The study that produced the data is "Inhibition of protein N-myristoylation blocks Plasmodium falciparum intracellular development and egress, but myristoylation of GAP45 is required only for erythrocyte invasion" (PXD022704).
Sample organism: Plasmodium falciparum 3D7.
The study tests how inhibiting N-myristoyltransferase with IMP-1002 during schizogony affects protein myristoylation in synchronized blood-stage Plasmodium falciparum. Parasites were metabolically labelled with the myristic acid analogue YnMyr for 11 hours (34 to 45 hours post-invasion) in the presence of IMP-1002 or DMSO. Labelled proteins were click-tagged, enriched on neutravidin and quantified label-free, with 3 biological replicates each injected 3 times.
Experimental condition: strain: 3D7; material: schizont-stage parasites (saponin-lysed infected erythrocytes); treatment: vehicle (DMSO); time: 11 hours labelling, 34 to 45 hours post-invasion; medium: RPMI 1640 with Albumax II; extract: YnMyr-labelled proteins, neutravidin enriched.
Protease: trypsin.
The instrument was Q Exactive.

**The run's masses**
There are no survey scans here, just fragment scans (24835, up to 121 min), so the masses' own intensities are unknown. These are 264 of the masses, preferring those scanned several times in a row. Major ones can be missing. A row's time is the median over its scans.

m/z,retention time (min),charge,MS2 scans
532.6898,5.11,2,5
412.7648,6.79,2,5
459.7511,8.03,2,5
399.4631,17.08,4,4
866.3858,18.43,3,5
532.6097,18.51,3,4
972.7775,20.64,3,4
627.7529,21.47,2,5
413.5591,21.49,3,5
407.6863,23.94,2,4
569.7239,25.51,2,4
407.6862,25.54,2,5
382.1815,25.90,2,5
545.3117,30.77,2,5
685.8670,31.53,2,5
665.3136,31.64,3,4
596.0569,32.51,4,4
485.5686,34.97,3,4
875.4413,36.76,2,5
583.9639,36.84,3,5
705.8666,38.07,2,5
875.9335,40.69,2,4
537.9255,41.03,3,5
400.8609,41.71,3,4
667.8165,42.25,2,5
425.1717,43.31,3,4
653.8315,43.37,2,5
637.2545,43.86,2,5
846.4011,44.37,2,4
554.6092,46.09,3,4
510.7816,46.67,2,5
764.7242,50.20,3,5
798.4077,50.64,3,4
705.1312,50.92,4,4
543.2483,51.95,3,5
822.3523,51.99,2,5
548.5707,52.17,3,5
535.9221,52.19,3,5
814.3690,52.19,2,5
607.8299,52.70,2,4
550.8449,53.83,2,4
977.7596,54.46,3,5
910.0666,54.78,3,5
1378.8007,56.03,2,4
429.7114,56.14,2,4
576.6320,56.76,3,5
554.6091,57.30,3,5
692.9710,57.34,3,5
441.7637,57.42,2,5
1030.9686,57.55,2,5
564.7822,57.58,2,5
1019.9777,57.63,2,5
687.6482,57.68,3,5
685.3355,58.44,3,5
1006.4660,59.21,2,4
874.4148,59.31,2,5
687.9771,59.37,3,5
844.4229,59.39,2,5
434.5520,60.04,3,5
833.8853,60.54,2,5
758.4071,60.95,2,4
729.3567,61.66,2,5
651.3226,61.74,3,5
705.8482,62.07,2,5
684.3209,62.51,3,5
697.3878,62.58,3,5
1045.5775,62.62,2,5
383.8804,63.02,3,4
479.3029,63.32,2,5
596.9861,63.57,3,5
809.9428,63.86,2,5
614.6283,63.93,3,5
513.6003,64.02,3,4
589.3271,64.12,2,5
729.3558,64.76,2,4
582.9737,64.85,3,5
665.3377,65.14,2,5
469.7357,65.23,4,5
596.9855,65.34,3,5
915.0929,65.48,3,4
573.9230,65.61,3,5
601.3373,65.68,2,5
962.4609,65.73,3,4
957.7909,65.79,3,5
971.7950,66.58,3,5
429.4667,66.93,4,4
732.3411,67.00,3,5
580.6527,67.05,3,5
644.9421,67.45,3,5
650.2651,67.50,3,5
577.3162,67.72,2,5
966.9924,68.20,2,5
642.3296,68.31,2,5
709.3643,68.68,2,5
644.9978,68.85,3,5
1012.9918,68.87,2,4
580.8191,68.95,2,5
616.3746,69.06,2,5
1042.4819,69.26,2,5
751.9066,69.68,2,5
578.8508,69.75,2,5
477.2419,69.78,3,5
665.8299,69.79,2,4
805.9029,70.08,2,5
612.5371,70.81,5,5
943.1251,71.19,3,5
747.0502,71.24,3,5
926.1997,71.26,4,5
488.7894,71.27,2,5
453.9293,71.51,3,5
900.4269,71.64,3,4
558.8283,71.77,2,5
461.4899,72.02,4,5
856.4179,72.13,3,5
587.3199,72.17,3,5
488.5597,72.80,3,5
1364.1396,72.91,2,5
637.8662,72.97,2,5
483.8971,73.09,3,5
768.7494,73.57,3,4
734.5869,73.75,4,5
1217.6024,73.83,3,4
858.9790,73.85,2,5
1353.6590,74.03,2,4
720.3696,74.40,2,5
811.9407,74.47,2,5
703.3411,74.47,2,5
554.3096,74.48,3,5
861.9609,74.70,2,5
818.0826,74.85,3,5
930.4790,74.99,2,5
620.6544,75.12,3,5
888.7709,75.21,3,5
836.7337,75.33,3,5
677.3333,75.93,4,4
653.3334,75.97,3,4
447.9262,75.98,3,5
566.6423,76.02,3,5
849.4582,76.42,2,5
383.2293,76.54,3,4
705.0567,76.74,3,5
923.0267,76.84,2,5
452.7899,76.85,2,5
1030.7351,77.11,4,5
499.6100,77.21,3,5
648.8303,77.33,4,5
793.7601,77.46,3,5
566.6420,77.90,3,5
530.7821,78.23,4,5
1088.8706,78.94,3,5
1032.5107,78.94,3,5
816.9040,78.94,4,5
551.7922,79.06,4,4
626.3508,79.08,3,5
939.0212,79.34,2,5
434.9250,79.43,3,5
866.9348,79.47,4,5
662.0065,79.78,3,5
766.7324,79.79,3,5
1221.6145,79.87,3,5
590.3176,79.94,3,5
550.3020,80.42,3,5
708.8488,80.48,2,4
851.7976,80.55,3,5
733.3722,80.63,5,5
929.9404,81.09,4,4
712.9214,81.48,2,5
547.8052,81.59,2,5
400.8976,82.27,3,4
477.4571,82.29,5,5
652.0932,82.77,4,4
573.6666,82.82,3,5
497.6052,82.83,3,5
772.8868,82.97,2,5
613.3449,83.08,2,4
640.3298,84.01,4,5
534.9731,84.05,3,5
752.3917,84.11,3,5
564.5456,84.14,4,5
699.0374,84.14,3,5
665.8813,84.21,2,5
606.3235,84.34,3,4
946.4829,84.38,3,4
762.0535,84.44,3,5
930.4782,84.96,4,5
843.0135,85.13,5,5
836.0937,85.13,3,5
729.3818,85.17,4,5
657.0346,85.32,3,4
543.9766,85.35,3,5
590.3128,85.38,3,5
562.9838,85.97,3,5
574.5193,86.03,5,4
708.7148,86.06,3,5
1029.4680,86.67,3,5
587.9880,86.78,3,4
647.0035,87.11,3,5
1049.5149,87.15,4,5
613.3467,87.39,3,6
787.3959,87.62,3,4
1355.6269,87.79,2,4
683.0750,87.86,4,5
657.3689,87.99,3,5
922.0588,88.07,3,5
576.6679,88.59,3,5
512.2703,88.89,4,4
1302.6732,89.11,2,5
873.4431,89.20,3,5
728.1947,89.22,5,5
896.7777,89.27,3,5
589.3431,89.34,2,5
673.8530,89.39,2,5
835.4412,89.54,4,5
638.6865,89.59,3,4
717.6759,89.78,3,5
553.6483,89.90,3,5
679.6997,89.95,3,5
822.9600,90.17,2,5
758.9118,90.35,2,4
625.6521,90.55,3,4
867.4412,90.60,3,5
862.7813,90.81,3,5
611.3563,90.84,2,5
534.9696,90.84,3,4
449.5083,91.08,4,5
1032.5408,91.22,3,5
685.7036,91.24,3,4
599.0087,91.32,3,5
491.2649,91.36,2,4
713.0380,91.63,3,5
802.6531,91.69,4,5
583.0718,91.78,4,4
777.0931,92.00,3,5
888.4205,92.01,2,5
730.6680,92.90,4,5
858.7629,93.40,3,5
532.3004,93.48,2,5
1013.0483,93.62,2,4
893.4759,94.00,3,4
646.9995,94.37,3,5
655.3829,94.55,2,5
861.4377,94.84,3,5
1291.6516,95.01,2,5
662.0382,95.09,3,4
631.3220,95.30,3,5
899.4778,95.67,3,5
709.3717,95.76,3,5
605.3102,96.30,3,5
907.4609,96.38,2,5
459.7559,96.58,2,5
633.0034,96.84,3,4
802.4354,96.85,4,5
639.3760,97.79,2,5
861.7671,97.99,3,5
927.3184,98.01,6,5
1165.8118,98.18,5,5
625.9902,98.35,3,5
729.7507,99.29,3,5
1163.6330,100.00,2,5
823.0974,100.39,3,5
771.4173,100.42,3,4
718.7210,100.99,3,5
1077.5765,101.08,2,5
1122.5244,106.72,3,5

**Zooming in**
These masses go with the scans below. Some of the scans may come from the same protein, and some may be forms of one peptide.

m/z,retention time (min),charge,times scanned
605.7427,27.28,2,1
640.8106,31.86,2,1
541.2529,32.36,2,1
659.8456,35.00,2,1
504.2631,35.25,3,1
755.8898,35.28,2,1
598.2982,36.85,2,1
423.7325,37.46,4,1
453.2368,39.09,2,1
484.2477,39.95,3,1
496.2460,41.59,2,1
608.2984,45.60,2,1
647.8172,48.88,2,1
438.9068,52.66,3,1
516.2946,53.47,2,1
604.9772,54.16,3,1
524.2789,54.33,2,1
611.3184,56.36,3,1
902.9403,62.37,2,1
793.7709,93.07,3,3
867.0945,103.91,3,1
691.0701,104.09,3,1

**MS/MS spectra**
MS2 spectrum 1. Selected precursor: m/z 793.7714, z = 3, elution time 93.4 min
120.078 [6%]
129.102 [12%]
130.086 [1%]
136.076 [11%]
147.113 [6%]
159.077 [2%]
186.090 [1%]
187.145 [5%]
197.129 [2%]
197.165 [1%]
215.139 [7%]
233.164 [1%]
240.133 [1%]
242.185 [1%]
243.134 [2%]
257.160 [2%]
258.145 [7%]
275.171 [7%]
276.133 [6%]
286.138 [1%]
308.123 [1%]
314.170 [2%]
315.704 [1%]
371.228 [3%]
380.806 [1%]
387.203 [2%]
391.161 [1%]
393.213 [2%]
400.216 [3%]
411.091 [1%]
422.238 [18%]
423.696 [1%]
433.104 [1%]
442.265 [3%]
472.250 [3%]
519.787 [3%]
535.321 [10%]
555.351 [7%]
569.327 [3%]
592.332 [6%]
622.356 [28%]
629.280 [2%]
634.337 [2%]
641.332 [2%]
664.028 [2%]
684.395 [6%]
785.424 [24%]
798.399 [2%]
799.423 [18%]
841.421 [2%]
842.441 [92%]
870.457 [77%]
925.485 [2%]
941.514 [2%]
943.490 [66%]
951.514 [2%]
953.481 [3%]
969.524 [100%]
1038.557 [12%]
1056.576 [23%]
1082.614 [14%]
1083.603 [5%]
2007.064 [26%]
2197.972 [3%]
Matched peaks: nothing assigned
Top candidate: unassigned

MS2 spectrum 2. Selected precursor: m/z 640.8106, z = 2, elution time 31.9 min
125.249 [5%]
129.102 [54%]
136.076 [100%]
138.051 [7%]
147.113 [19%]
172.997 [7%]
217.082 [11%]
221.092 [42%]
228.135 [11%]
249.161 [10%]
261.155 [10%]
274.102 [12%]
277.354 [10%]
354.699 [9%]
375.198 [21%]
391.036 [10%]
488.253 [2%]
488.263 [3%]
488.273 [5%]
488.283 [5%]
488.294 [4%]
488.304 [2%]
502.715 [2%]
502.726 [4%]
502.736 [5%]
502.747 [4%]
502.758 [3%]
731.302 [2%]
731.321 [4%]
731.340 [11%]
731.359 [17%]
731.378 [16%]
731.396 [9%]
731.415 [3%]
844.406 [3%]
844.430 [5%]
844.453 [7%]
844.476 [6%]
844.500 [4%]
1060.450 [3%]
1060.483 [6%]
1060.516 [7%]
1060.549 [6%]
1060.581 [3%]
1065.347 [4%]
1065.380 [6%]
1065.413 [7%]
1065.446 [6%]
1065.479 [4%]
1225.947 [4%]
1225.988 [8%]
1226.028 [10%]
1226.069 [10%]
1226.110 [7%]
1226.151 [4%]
Matched peaks:
147.113: y1
261.155: y2
375.198: y3
488.283: y4
844.453: y7
221.092: b2
129.102: y1-H2O
217.082: internal SE
228.135: internal IN
274.102: internal GSE
136.076: imm(Y)
Top candidate: YGSEINELNNK
Confidence: 0.99
Alternatives: none in contention

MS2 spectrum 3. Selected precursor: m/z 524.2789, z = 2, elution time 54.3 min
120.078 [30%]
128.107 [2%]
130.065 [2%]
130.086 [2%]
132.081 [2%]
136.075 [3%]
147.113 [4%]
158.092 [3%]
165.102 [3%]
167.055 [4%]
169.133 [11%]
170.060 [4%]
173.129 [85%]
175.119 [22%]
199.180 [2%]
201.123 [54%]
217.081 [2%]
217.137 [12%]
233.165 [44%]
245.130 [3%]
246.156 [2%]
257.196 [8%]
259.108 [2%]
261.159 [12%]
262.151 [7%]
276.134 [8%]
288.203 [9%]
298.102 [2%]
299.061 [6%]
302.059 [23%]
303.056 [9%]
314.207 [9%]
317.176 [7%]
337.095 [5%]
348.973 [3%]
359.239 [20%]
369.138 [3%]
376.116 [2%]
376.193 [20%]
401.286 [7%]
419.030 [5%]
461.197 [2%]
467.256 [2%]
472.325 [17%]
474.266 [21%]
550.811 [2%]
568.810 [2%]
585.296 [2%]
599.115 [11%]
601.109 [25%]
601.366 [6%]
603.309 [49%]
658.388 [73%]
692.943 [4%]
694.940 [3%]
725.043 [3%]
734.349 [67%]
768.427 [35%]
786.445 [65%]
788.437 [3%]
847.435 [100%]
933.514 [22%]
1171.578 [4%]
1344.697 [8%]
Matched peaks:
175.119: y1
246.156: y2
359.239: y3
474.266: y4
603.309: y5
734.349: y6
847.435: y7
201.123: b2
314.207: b3
158.092: y1-NH3
585.296: y5-H2O
173.129: a2
217.137: internal LM-CO
245.130: internal LM
376.116: internal MED
Top candidate: SILMEDLAR
Confidence: 0.99
Alternatives: none in contention

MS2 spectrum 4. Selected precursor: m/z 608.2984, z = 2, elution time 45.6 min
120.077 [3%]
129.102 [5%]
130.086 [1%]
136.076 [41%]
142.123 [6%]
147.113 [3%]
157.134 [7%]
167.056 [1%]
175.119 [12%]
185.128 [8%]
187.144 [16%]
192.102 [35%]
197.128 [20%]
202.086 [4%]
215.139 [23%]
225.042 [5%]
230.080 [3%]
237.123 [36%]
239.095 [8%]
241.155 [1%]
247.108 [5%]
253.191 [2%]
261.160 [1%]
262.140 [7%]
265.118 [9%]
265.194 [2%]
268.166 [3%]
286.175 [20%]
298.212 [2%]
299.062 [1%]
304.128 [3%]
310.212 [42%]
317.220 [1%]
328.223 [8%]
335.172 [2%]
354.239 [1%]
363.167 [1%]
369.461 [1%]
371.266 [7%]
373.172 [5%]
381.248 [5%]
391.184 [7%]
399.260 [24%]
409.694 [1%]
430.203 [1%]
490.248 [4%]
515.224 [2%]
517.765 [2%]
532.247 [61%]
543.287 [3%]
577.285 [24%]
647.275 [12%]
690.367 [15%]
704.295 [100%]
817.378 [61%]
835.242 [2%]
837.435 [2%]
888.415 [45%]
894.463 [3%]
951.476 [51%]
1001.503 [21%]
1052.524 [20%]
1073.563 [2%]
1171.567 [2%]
Matched peaks:
147.113: y1
262.140: y2
391.184: y3
490.248: y4
577.285: y5
690.367: y6
837.435: y7
894.463: y8
951.476: y9
1052.524: y10
265.118: b2
129.102: y1-H2O
130.086: y1-NH3
373.172: y3-H2O
517.765: y10-H2O^2+
247.108: b2-H2O
304.128: b3-H2O
237.123: a2
363.167: internal TGGF
136.076: imm(Y)
Top candidate: YTGGFISVEDK
Confidence: 0.99
Alternatives: none in contention
Probably mixed in: ITLAIGDGANDR [z=2] - y1 175.119, b2 215.139, b3 328.223, b4 399.260, y5 532.247, y6 647.275, y7 704.295, y8 817.378, y9 888.415, y10 1001.503

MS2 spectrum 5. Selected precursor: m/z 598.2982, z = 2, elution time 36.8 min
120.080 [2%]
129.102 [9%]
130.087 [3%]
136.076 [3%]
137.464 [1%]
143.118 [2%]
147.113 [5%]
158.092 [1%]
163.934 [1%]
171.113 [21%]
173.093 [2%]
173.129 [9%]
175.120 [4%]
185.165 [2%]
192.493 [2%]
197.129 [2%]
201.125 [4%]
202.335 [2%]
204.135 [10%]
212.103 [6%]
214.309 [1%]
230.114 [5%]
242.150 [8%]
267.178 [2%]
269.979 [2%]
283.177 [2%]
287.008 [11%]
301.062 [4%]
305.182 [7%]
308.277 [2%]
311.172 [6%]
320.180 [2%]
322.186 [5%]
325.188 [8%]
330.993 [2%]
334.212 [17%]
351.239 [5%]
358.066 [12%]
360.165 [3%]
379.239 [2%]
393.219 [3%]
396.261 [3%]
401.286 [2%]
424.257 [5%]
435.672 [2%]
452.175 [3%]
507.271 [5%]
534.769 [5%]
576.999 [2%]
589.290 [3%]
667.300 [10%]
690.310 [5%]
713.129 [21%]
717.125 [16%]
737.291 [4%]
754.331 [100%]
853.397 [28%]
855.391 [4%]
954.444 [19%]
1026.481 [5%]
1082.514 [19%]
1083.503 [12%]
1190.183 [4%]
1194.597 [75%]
Matched peaks:
175.120: y1
322.186: y2
393.219: y3
507.271: y4
667.300: y5
754.331: y6
853.397: y7
954.444: y8
1082.514: y10
171.113: b2
242.150: b3
158.092: y1-NH3
737.291: y6-NH3
325.188: b4-H2O
424.257: b5-H2O
143.118: a2
589.290: precursor-H2O^2+
173.093: internal AT
173.129: internal TV-CO
201.125: internal TV
212.103: internal GAT-H2O
230.114: internal GAT
120.080: imm(F)
Top candidate: IGATVSC[Carbamidomethyl]NAFR
Confidence: 0.99
Alternatives: none in contention

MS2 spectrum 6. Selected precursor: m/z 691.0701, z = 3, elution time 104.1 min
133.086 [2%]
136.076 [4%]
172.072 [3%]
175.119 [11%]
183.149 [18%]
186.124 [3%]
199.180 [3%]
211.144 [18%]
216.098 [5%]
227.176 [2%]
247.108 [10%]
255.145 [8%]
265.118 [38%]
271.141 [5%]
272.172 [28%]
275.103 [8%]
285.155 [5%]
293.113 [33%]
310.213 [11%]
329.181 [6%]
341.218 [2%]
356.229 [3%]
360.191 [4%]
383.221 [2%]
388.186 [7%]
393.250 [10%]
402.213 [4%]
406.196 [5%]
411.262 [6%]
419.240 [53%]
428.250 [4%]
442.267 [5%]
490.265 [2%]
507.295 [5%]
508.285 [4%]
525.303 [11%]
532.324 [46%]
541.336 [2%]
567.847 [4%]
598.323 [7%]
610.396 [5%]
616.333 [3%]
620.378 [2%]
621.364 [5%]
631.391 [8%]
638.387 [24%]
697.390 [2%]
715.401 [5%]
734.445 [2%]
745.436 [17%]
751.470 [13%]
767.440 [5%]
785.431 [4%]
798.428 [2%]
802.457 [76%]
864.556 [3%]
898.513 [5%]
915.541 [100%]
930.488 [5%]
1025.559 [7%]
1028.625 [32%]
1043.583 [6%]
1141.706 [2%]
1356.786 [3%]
Matched peaks:
175.119: y1
272.172: y2
419.240: y3
532.324: y4
631.391: y5
745.436: y6
802.457: y7
915.541: y8
1028.625: y9
1141.706: y10
293.113: b2
406.196: b3
616.333: b5
715.401: b6
930.488: b8
1043.583: b9
255.145: y2-NH3
402.213: y3-NH3
785.431: y7-NH3
898.513: y8-NH3
275.103: b2-H2O
388.186: b3-H2O
598.323: b5-H2O
697.390: b6-H2O
1025.559: b9-H2O
265.118: a2
172.072: internal GN
183.149: internal LP-CO
199.180: internal LI-CO
211.144: internal LP
216.098: internal TN
227.176: internal LI
271.141: internal GNV
285.155: internal IGN
310.213: internal PIV
329.181: internal TNL
341.218: internal NLI
411.262: internal PIVT
428.250: internal IVTN
442.267: internal TNLI
525.303: internal PIVTN
638.387: internal PIVTNL
136.076: imm(Y)
Top candidate: EYLPIVTNLIIGNVLFPR
Confidence: 0.99
Alternatives: none in contention

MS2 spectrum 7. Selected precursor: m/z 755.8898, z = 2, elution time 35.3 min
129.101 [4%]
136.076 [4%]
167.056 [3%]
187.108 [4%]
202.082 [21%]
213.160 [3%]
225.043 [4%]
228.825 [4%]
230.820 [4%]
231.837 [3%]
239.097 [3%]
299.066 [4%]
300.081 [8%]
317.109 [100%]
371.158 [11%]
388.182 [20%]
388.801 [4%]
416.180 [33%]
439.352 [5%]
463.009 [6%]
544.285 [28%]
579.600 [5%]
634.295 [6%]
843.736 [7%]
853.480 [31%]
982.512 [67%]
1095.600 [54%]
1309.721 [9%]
Matched peaks:
853.480: y7
982.512: y8
1095.600: y9
1309.721: y11
202.082: b2
317.109: b3
416.180: b4
129.101: y1-H2O
300.081: b3-NH3
388.182: a4
213.160: internal VI
136.076: imm(Y)
Top candidate: SNDVIESTNYLKK
Confidence: 0.90
Alternatives: none in contention

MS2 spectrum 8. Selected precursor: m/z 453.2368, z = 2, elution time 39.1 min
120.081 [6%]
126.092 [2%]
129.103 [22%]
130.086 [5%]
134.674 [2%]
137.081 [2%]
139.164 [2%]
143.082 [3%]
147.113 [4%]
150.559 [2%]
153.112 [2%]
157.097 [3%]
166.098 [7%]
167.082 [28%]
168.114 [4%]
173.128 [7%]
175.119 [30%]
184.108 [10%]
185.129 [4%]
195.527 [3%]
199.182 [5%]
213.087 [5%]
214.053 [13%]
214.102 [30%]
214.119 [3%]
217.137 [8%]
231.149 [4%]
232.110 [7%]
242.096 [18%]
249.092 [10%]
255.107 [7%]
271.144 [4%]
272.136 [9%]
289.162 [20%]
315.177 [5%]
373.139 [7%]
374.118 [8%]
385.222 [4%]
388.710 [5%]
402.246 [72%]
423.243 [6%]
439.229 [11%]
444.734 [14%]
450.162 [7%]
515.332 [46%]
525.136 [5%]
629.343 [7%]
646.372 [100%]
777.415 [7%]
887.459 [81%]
Matched peaks:
175.119: y1
289.162: y2
402.246: y3
515.332: y4
646.372: y5
777.415: y6
272.136: y2-NH3
385.222: y3-NH3
629.343: y5-NH3
315.177: y5-NH3^2+
242.096: b2-H2O
373.139: b3-H2O
374.118: b3-NH3
232.110: a2
Top candidate: QMMILNR
Confidence: 0.99
Alternatives: none in contention

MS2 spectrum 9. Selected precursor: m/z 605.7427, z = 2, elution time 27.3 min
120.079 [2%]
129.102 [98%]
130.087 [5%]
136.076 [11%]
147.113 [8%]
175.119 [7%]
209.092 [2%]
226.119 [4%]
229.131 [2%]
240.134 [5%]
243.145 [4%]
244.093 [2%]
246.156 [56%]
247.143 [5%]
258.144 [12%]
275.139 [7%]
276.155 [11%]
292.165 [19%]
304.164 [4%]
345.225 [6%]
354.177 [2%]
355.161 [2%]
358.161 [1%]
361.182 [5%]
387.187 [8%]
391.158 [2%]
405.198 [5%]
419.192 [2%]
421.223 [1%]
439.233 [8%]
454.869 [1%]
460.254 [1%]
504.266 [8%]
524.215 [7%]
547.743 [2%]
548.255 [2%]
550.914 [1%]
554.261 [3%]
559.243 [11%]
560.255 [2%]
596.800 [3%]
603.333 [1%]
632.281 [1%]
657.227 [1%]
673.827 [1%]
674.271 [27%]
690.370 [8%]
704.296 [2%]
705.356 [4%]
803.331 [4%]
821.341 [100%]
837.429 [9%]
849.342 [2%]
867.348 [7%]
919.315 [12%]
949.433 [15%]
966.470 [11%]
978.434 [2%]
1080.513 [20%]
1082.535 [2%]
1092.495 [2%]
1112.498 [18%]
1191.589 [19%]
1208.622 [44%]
Matched peaks: nothing assigned
Top candidate: unidentified
Part of the spectrum fits: KNEFSVVEEK [z=2] - y1 147.113, b2 243.145, y2 276.155, y3 405.198, y4 504.266, y5 603.333, y6 690.370, b6 705.356, y9 1080.513

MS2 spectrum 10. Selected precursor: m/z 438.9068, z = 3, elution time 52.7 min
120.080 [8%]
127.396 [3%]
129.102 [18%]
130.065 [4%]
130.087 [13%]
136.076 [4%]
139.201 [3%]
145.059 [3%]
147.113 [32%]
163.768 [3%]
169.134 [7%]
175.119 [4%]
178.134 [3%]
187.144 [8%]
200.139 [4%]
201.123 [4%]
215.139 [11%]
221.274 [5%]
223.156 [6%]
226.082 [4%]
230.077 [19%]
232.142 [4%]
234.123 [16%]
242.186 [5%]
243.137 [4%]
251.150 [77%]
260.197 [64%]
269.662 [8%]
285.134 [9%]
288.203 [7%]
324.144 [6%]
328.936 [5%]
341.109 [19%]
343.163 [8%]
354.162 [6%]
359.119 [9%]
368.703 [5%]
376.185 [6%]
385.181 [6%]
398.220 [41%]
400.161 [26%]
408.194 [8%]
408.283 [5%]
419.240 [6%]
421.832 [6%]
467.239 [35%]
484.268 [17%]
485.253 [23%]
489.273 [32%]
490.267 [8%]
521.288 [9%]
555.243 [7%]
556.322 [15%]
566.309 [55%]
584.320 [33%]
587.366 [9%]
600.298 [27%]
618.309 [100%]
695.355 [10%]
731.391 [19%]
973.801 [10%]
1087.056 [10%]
Matched peaks:
147.113: y1
260.197: y2
618.309: y5
731.391: y6
251.150: b2
398.220: b3
485.253: b4
584.320: b5
129.102: y1-H2O
130.087: y1-NH3
242.186: y2-H2O
600.298: y5-H2O
467.239: b4-H2O
234.123: b4-H2O^2+
566.309: b5-H2O
223.156: a2
556.322: a5
230.077: internal ND
285.134: internal HF
341.109: internal END-H2O
343.163: internal NDL
359.119: internal END
120.080: imm(F)
Top candidate: LHFSVLENDLK
Confidence: 0.99
Alternatives: none in contention

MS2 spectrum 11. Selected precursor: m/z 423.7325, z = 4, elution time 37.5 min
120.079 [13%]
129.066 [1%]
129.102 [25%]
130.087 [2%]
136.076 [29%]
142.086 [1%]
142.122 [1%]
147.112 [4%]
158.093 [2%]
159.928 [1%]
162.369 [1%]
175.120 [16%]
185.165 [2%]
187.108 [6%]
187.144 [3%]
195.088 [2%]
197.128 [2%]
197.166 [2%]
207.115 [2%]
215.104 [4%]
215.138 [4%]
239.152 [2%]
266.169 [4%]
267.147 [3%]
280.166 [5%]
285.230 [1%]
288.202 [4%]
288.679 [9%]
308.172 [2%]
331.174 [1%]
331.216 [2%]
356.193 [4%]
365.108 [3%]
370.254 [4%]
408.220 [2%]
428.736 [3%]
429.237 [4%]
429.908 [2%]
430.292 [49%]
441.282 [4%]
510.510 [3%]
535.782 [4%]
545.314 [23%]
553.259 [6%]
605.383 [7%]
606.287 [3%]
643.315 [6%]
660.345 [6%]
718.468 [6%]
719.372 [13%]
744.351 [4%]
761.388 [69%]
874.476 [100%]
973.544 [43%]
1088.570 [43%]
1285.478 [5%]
Matched peaks:
175.120: y1
331.216: y2
430.292: y3
545.314: y4
660.345: y5
761.388: y6
874.476: y7
973.544: y8
1088.570: y9
441.282: b4
719.372: b6
158.093: y1-NH3
643.315: y5-NH3
744.351: y6-NH3
428.736: y7-H2O^2+
535.782: y9-H2O^2+
187.108: internal DV-CO
187.144: internal LT-CO
197.128: internal LT-H2O
215.104: internal DV
215.138: internal LT
429.237: internal DVLT
136.076: imm(Y)
Top candidate: LKQAYDVLTDDVRR
Confidence: 0.99
Alternatives: none in contention

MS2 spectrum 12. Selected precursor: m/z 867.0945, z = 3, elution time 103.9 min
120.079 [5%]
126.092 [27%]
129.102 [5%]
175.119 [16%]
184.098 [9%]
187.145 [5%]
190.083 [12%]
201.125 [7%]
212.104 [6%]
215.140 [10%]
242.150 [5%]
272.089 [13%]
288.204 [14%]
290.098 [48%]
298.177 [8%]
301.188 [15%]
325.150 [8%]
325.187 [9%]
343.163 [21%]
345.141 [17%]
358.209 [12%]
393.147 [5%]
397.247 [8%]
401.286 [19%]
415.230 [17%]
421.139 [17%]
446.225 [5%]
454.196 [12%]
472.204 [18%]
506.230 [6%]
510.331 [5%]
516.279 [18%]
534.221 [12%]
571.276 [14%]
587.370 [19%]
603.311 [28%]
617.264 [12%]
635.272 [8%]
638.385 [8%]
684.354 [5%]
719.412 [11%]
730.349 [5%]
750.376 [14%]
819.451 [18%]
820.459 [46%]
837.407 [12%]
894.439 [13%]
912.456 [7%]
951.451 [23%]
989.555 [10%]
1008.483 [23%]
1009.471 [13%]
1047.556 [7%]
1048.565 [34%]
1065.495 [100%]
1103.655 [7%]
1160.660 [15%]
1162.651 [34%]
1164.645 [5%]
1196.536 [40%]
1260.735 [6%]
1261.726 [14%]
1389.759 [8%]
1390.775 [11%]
Matched peaks:
301.188: y3
358.209: y4
415.230: y5
516.279: y6
603.311: y7
750.376: y8
837.407: y9
894.439: y10
951.451: y11
1008.483: y12
1065.495: y13
1196.536: y14
290.098: b3
421.139: b4
534.221: b5
635.272: b6
129.102: y1-H2O
272.089: b3-H2O
617.264: b6-H2O
730.349: b7-H2O
506.230: a5
187.145: internal IT-CO
201.125: internal TV
212.104: internal GGP
215.140: internal IT
242.150: internal LQ
120.079: imm(F)
Top candidate: SSDMITLTVLQTLMGGGGSFSTGGPGK
Confidence: 0.99
Alternatives: none in contention

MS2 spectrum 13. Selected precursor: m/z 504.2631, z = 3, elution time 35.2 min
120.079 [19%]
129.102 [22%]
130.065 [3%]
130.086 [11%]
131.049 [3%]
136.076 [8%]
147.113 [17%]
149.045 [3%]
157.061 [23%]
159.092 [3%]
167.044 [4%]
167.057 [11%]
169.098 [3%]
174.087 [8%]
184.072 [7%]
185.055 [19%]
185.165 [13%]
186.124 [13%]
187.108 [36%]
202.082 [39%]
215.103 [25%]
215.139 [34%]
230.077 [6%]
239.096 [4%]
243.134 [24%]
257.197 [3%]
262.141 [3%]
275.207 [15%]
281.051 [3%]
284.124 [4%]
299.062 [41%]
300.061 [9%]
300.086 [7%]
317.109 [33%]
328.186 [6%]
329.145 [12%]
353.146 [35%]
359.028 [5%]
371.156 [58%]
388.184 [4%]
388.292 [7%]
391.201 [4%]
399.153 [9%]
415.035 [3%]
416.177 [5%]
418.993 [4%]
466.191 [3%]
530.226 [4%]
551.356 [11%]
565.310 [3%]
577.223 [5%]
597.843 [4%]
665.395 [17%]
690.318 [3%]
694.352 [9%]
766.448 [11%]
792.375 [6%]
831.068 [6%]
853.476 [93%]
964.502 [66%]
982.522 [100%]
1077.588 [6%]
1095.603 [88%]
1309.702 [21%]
Same neutral mass as scan 7, in a different charge state and at about the same time. Shared peaks include that scan's b2, b3, b4, y7, y8, y9 and y11.
Matched peaks:
147.113: y1
275.207: y2
388.292: y3
551.356: y4
665.395: y5
766.448: y6
853.476: y7
982.522: y8
1095.603: y9
597.843: y10^2+
1309.702: y11
202.082: b2
317.109: b3
416.177: b4
129.102: y1-H2O
130.086: y1-NH3
257.197: y2-H2O
964.502: y8-H2O
1077.588: y9-H2O
184.072: b2-H2O
185.055: b2-NH3
300.086: b3-NH3
399.153: b4-NH3
174.087: a2
388.184: a4
187.108: internal DV-CO
215.103: internal DV
215.139: internal IE-CO
230.077: internal ND
243.134: internal IE
328.186: internal DVI
329.145: internal NDV
391.201: internal NYL
466.191: internal STNY
136.076: imm(Y)
Top candidate: SNDVIESTNYLKK
Confidence: 0.99
Alternatives: none in contention

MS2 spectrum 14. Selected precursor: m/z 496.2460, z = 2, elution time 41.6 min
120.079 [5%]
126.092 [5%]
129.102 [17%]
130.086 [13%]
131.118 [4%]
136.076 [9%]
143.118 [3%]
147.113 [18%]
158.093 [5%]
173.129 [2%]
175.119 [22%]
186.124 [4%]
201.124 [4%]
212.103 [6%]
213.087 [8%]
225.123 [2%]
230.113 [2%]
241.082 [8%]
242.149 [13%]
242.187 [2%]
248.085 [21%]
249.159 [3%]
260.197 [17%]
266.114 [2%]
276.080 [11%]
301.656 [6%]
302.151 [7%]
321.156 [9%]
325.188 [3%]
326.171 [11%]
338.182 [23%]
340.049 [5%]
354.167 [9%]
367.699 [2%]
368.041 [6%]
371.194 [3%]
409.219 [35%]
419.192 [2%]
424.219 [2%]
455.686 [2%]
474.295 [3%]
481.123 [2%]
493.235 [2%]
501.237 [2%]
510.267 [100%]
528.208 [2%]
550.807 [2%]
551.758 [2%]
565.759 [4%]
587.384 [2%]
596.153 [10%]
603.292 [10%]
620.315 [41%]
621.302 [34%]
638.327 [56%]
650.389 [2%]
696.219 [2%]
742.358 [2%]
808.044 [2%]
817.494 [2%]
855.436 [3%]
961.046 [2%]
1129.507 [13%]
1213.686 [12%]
Matched peaks:
175.119: y1
338.182: y2
409.219: y3
510.267: y4
638.327: y5
241.082: b2
354.167: b3
158.093: y1-NH3
321.156: y2-NH3
620.315: y5-H2O
621.302: y5-NH3
367.699: y6-NH3^2+
213.087: a2
326.171: a3
212.103: internal QT-H2O
230.113: internal QT
242.149: internal IQ
371.194: internal EIQ
136.076: imm(Y)
Top candidate: [Gln->pyro-Glu]-QEIQTAYR
Confidence: 0.99
Alternatives: none in contention

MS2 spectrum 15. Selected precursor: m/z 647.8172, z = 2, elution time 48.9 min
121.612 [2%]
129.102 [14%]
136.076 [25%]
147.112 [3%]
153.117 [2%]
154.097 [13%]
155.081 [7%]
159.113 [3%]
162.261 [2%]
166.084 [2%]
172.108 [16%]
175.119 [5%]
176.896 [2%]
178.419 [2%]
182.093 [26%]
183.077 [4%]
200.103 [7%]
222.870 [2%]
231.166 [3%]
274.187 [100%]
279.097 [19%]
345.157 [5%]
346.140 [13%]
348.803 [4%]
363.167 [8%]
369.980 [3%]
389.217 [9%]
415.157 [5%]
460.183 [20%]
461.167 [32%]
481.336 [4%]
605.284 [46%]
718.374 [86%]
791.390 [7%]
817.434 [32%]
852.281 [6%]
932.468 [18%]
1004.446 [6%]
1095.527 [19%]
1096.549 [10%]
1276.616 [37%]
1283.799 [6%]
Matched peaks:
175.119: y1
274.187: y2
389.217: y3
605.284: y5
718.374: y6
817.434: y7
932.468: y8
1095.527: y9
200.103: b2
363.167: b3
791.390: b7
182.093: b2-H2O
183.077: b2-NH3
345.157: b3-H2O
346.140: b3-NH3
460.183: b4-H2O
461.167: b4-NH3
172.108: a2
279.097: internal YD
136.076: imm(Y)
Top candidate: QAYDVLTDDVR
Confidence: 0.99
Alternatives: none in contention

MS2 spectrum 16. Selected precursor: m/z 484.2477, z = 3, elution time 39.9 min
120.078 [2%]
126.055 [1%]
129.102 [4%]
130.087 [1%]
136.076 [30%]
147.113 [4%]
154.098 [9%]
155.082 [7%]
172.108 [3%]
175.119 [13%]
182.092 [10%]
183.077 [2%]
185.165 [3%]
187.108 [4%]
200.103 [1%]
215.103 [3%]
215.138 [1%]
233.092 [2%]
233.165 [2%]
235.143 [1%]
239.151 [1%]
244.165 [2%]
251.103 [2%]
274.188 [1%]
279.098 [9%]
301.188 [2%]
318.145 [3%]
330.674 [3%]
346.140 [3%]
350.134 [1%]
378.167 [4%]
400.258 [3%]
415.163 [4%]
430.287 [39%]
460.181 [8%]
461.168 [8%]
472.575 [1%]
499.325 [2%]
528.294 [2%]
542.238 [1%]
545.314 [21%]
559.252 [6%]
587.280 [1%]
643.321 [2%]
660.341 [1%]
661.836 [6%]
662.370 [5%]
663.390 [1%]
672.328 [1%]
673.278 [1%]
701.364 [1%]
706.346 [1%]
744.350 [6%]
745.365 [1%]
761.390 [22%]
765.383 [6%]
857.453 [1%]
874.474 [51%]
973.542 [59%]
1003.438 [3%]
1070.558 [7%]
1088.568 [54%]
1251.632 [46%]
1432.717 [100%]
Against scan 15, this peptide measures about 156.10 Da heavier. Shared peaks include that scan's b2 and y1. Moved by the same mass: that scan's y2 to 430.287 (y3 here), y3 to 545.314 (y4 here), y5 to 761.390 (y6 here), y6 to 874.474 (y7 here), y7 to 973.542 (y8 here).
Matched peaks:
175.119: y1
430.287: y3
545.314: y4
660.341: y5
330.674: y5^2+
761.390: y6
874.474: y7
973.542: y8
1088.568: y9
1251.632: y10
661.836: y11^2+
200.103: b2
643.321: y5-NH3
857.453: y7-NH3
1070.558: y9-H2O
182.092: b2-H2O
183.077: b2-NH3
346.140: b3-NH3
460.181: b4-H2O
461.168: b4-NH3
559.252: b5-H2O
672.328: b6-H2O
1003.438: b9-H2O
172.108: a2
187.108: internal DV-CO
215.103: internal DV
215.138: internal LT
251.103: internal YD-CO
279.098: internal YD
350.134: internal AYD
378.167: internal YDV
136.076: imm(Y)
Top candidate: QAYDVLTDDVRR
Confidence: 0.99
Alternatives: none in contention

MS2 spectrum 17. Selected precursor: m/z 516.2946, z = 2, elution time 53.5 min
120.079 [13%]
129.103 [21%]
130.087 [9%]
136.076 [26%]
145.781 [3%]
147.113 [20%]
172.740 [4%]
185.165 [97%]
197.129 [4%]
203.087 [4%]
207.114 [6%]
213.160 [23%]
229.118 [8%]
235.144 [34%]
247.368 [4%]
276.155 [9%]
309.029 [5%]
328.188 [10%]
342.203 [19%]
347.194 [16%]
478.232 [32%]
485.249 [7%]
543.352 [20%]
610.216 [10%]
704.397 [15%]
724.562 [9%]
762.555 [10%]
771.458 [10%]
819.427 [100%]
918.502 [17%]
Matched peaks:
147.113: y1
276.155: y2
347.194: y3
478.232: y4
704.397: y6
819.427: y7
918.502: y8
213.160: b2
328.188: b3
129.103: y1-H2O
130.087: y1-NH3
185.165: a2
203.087: internal MA
229.118: internal DL
342.203: internal DLI
Top candidate: IVDLIMAEK
Confidence: 0.99
Alternatives: none in contention

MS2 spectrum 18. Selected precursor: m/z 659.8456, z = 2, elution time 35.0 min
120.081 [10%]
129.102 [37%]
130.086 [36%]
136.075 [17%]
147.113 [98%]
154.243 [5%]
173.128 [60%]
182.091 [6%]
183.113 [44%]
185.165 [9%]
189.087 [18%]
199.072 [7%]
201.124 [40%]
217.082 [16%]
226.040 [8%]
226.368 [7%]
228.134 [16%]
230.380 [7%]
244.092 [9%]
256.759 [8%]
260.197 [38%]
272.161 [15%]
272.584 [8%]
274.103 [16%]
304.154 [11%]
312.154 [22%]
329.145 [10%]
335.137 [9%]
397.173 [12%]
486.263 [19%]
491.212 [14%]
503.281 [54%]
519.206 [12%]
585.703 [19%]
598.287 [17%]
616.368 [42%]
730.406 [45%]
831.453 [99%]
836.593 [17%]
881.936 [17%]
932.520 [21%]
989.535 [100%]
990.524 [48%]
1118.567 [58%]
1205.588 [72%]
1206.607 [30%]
Matched peaks:
147.113: y1
260.197: y2
503.281: y4
616.368: y5
730.406: y6
831.453: y7
932.520: y8
989.535: y9
1118.567: y10
1205.588: y11
201.124: b2
129.102: y1-H2O
130.086: y1-NH3
486.263: y4-NH3
183.113: b2-H2O
312.154: b3-H2O
173.128: a2
189.087: internal SE-CO
199.072: internal SE-H2O
217.082: internal SE
228.134: internal NL
244.092: internal NE
274.103: internal SEG
Top candidate: ISEGTTNLNEIK
Confidence: 0.99
Alternatives: none in contention

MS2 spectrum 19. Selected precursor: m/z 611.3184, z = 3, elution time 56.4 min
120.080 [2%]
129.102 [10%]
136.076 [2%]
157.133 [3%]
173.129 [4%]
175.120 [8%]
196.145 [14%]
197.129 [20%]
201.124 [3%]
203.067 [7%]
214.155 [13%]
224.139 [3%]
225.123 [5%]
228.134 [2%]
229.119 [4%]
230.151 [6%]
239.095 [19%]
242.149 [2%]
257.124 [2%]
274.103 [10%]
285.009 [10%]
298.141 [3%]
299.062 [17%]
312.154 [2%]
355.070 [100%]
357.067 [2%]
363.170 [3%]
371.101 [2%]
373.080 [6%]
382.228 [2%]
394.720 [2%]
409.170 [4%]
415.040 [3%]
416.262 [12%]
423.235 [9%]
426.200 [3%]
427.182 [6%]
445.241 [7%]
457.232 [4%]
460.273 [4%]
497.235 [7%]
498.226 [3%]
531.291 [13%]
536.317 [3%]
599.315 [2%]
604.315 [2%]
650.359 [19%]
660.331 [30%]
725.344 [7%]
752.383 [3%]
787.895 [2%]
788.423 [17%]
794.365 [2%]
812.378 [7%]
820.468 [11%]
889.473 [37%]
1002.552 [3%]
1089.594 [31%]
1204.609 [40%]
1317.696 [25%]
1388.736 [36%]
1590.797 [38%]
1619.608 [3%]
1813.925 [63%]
Matched peaks:
175.120: y1
416.262: y3
531.291: y4
660.331: y5
788.423: y6
394.720: y6^2+
889.473: y7
445.241: y7^2+
1002.552: y8
1089.594: y9
1204.609: y10
1317.696: y11
1388.736: y12
752.383: y13^2+
1590.797: y14
242.149: b2
650.359: y11-H2O^2+
224.139: b2-H2O
225.123: b2-NH3
312.154: b3-NH3
426.200: b4-H2O
427.182: b4-NH3
497.235: b5-H2O
498.226: b5-NH3
725.344: b7-H2O
812.378: b8-H2O
214.155: a2
173.129: internal LS-CO
201.124: internal LS
203.067: internal SD
229.119: internal ID
230.151: internal TK
274.103: internal SDA
Top candidate: QLSDAIDSITKEDIQR
Confidence: 0.99
Alternatives: none in contention

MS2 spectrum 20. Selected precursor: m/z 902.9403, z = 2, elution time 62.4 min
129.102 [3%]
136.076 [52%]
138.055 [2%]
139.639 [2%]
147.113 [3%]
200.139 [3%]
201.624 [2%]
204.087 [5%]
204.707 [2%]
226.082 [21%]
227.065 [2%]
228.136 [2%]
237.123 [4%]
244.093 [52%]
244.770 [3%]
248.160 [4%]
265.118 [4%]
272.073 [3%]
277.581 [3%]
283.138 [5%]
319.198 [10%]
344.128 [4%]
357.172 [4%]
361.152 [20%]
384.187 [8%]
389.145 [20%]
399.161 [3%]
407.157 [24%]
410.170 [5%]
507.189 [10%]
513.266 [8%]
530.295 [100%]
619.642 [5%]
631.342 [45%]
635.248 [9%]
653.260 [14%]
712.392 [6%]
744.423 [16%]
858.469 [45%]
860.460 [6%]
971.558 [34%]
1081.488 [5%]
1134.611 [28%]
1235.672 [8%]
Matched peaks:
147.113: y1
248.160: y2
319.198: y3
530.295: y5
631.342: y6
744.423: y7
858.469: y8
971.558: y9
1134.611: y10
1235.672: y11
244.093: b2
407.157: b3
129.102: y1-H2O
513.266: y5-NH3
226.082: b2-H2O
227.065: b2-NH3
389.145: b3-H2O
653.260: b5-H2O
200.139: internal LN-CO
228.136: internal LN
237.123: internal YT-CO
265.118: internal YT
283.138: internal PNA
384.187: internal TPNA
136.076: imm(Y)
Top candidate: ENYYTYLNITPNATK
Confidence: 0.99
Alternatives: none in contention

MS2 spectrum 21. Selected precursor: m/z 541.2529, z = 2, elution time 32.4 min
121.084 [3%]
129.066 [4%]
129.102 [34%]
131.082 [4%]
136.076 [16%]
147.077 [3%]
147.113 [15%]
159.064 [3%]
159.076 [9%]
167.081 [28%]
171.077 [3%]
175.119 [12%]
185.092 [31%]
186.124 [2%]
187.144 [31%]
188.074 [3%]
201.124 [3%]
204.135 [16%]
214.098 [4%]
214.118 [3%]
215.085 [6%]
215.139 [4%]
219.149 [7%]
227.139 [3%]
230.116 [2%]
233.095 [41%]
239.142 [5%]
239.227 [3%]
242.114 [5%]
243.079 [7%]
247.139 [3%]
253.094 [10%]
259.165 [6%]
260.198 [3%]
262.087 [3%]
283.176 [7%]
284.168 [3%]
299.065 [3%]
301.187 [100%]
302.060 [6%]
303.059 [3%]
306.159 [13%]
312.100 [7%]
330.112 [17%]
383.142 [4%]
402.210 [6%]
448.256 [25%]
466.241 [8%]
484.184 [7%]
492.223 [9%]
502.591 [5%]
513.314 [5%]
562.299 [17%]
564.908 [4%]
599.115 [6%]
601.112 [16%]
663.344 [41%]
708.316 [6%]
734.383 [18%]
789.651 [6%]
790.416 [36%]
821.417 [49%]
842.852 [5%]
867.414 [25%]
Matched peaks:
147.113: y1
204.135: y2
301.187: y3
448.256: y4
562.299: y5
663.344: y6
734.383: y7
821.417: y8
129.102: y1-H2O
186.124: y2-H2O
283.176: y3-H2O
402.210: y8-H2O^2+
243.079: b2-H2O
330.112: b3-H2O
233.095: a2
131.082: internal SA-CO
159.076: internal SA
Top candidate: EMSATNFPGK
Confidence: 0.99
Alternatives: none in contention

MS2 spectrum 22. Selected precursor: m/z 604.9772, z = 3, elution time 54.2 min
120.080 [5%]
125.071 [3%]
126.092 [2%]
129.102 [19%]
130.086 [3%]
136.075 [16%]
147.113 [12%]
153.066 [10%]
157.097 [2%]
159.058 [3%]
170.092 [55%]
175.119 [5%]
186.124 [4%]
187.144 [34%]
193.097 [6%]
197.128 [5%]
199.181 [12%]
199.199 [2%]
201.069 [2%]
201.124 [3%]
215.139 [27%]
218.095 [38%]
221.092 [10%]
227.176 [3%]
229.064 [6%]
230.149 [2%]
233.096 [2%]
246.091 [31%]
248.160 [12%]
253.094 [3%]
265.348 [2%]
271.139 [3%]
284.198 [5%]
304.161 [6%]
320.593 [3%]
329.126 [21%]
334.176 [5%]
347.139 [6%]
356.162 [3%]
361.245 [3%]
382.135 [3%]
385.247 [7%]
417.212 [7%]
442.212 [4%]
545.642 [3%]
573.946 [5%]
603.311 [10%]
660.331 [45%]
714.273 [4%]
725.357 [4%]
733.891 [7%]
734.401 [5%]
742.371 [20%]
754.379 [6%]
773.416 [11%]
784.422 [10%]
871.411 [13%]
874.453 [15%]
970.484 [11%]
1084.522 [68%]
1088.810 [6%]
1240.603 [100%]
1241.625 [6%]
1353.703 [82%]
Matched peaks:
147.113: y1
248.160: y2
361.245: y3
742.371: y6
871.411: y7
970.484: y8
1084.522: y9
1240.603: y11
1353.703: y12
733.891: y13^2+
784.422: y14^2+
246.091: b2
347.139: b3
129.102: y1-H2O
130.086: y1-NH3
230.149: y2-H2O
725.357: y6-NH3
229.064: b2-NH3
329.126: b3-H2O
442.212: b4-H2O
218.095: a2
157.097: internal GV
187.144: internal TL-CO
197.128: internal TL-H2O
199.181: internal LI-CO
215.139: internal TL
227.176: internal LI
233.096: internal MT
253.094: internal HD
271.139: internal GVN
284.198: internal LIG
382.135: internal EHD
385.247: internal TLIG
Top candidate: NMTLIGVNVEHDELTK
Confidence: 0.99
Alternatives: none in contention
Probably mixed in: GYLTIGGIEER [z=2] - y1 175.119, b2 221.092, y2 304.161, b3 334.176, y5 603.311, y6 660.331, y7 773.416

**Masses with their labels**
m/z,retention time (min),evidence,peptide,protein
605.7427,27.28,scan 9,unlabelled,-
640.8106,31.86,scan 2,YGSEINELNNK,PFD0685c
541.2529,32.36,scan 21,EMSATNFPGK,"RNA-binding protein, putative (Q8IB66)"
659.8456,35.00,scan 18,ISEGTTNLNEIK,PFD0685c
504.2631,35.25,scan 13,SNDVIESTNYLKK,"DnaJ protein, putative (Q8I2W2)"
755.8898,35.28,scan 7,SNDVIESTNYLKK,"DnaJ protein, putative (Q8I2W2)"
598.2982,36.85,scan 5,IGATVSC[Carbamidomethyl]NAFR,"Mitochondrial-processing peptidase subunit alpha, putative (Q8I3N3)"
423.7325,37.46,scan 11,LKQAYDVLTDDVRR,"DnaJ protein, putative (Q8I2W2)"
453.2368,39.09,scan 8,QMMILNR,"Mitochondrial-processing peptidase subunit alpha, putative (Q8I3N3)"
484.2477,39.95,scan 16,QAYDVLTDDVRR,"DnaJ protein, putative (Q8I2W2)"
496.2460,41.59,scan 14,[Gln->pyro-Glu]-QEIQTAYR,"DnaJ protein, putative (Q8I2W2)"
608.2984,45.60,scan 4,YTGGFISVEDK,"Mitochondrial-processing peptidase subunit alpha, putative (Q8I3N3)"
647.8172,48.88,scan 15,QAYDVLTDDVR,"DnaJ protein, putative (Q8I2W2)"
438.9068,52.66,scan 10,LHFSVLENDLK,"Mitochondrial-processing peptidase subunit alpha, putative (Q8I3N3)"
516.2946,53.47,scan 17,IVDLIMAEK,PFD0685c
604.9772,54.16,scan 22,NMTLIGVNVEHDELTK,"Mitochondrial-processing peptidase subunit alpha, putative (Q8I3N3)"
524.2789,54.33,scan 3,SILMEDLAR,"Mitochondrial-processing peptidase subunit alpha, putative (Q8I3N3)"
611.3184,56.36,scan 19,QLSDAIDSITKEDIQR,"Mitochondrial-processing peptidase subunit alpha, putative (Q8I3N3)"
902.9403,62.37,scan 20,ENYYTYLNITPNATK,"DnaJ protein, putative (Q8I2W2)"
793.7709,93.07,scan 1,unlabelled,-
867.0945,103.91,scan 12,SSDMITLTVLQTLMGGGGSFSTGGPGK,"Mitochondrial-processing peptidase subunit alpha, putative (Q8I3N3)"
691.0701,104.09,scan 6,EYLPIVTNLIIGNVLFPR,"Mitochondrial-processing peptidase subunit alpha, putative (Q8I3N3)"

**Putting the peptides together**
- Scans 2, 17 and 18: 3 peptides of Structural maintenance of chromosomes protein 3 homolog (PFD0685c, Q8I1U7). These scans cover residues 432-442, 457-468 and 492-500 of its 1193 residues.
- Scans 3, 4, 5, 6, 8, 10, 12, 19 and 22: 9 peptides of Mitochondrial-processing peptidase subunit alpha, putative (PF3D7_0523100, Q8I3N3). These scans cover residues 101-111, 173-183, 195-212, 285-300, 324-334, 353-379, 464-479 and 485-500 of its 534 residues.
- Scans 7, 11, 13, 14, 15, 16 and 20: 6 peptides of DnaJ protein, putative (PF3D7_0919100, Q8I2W2). These scans cover residues 52-74, 97-110 and 248-260 of its 370 residues.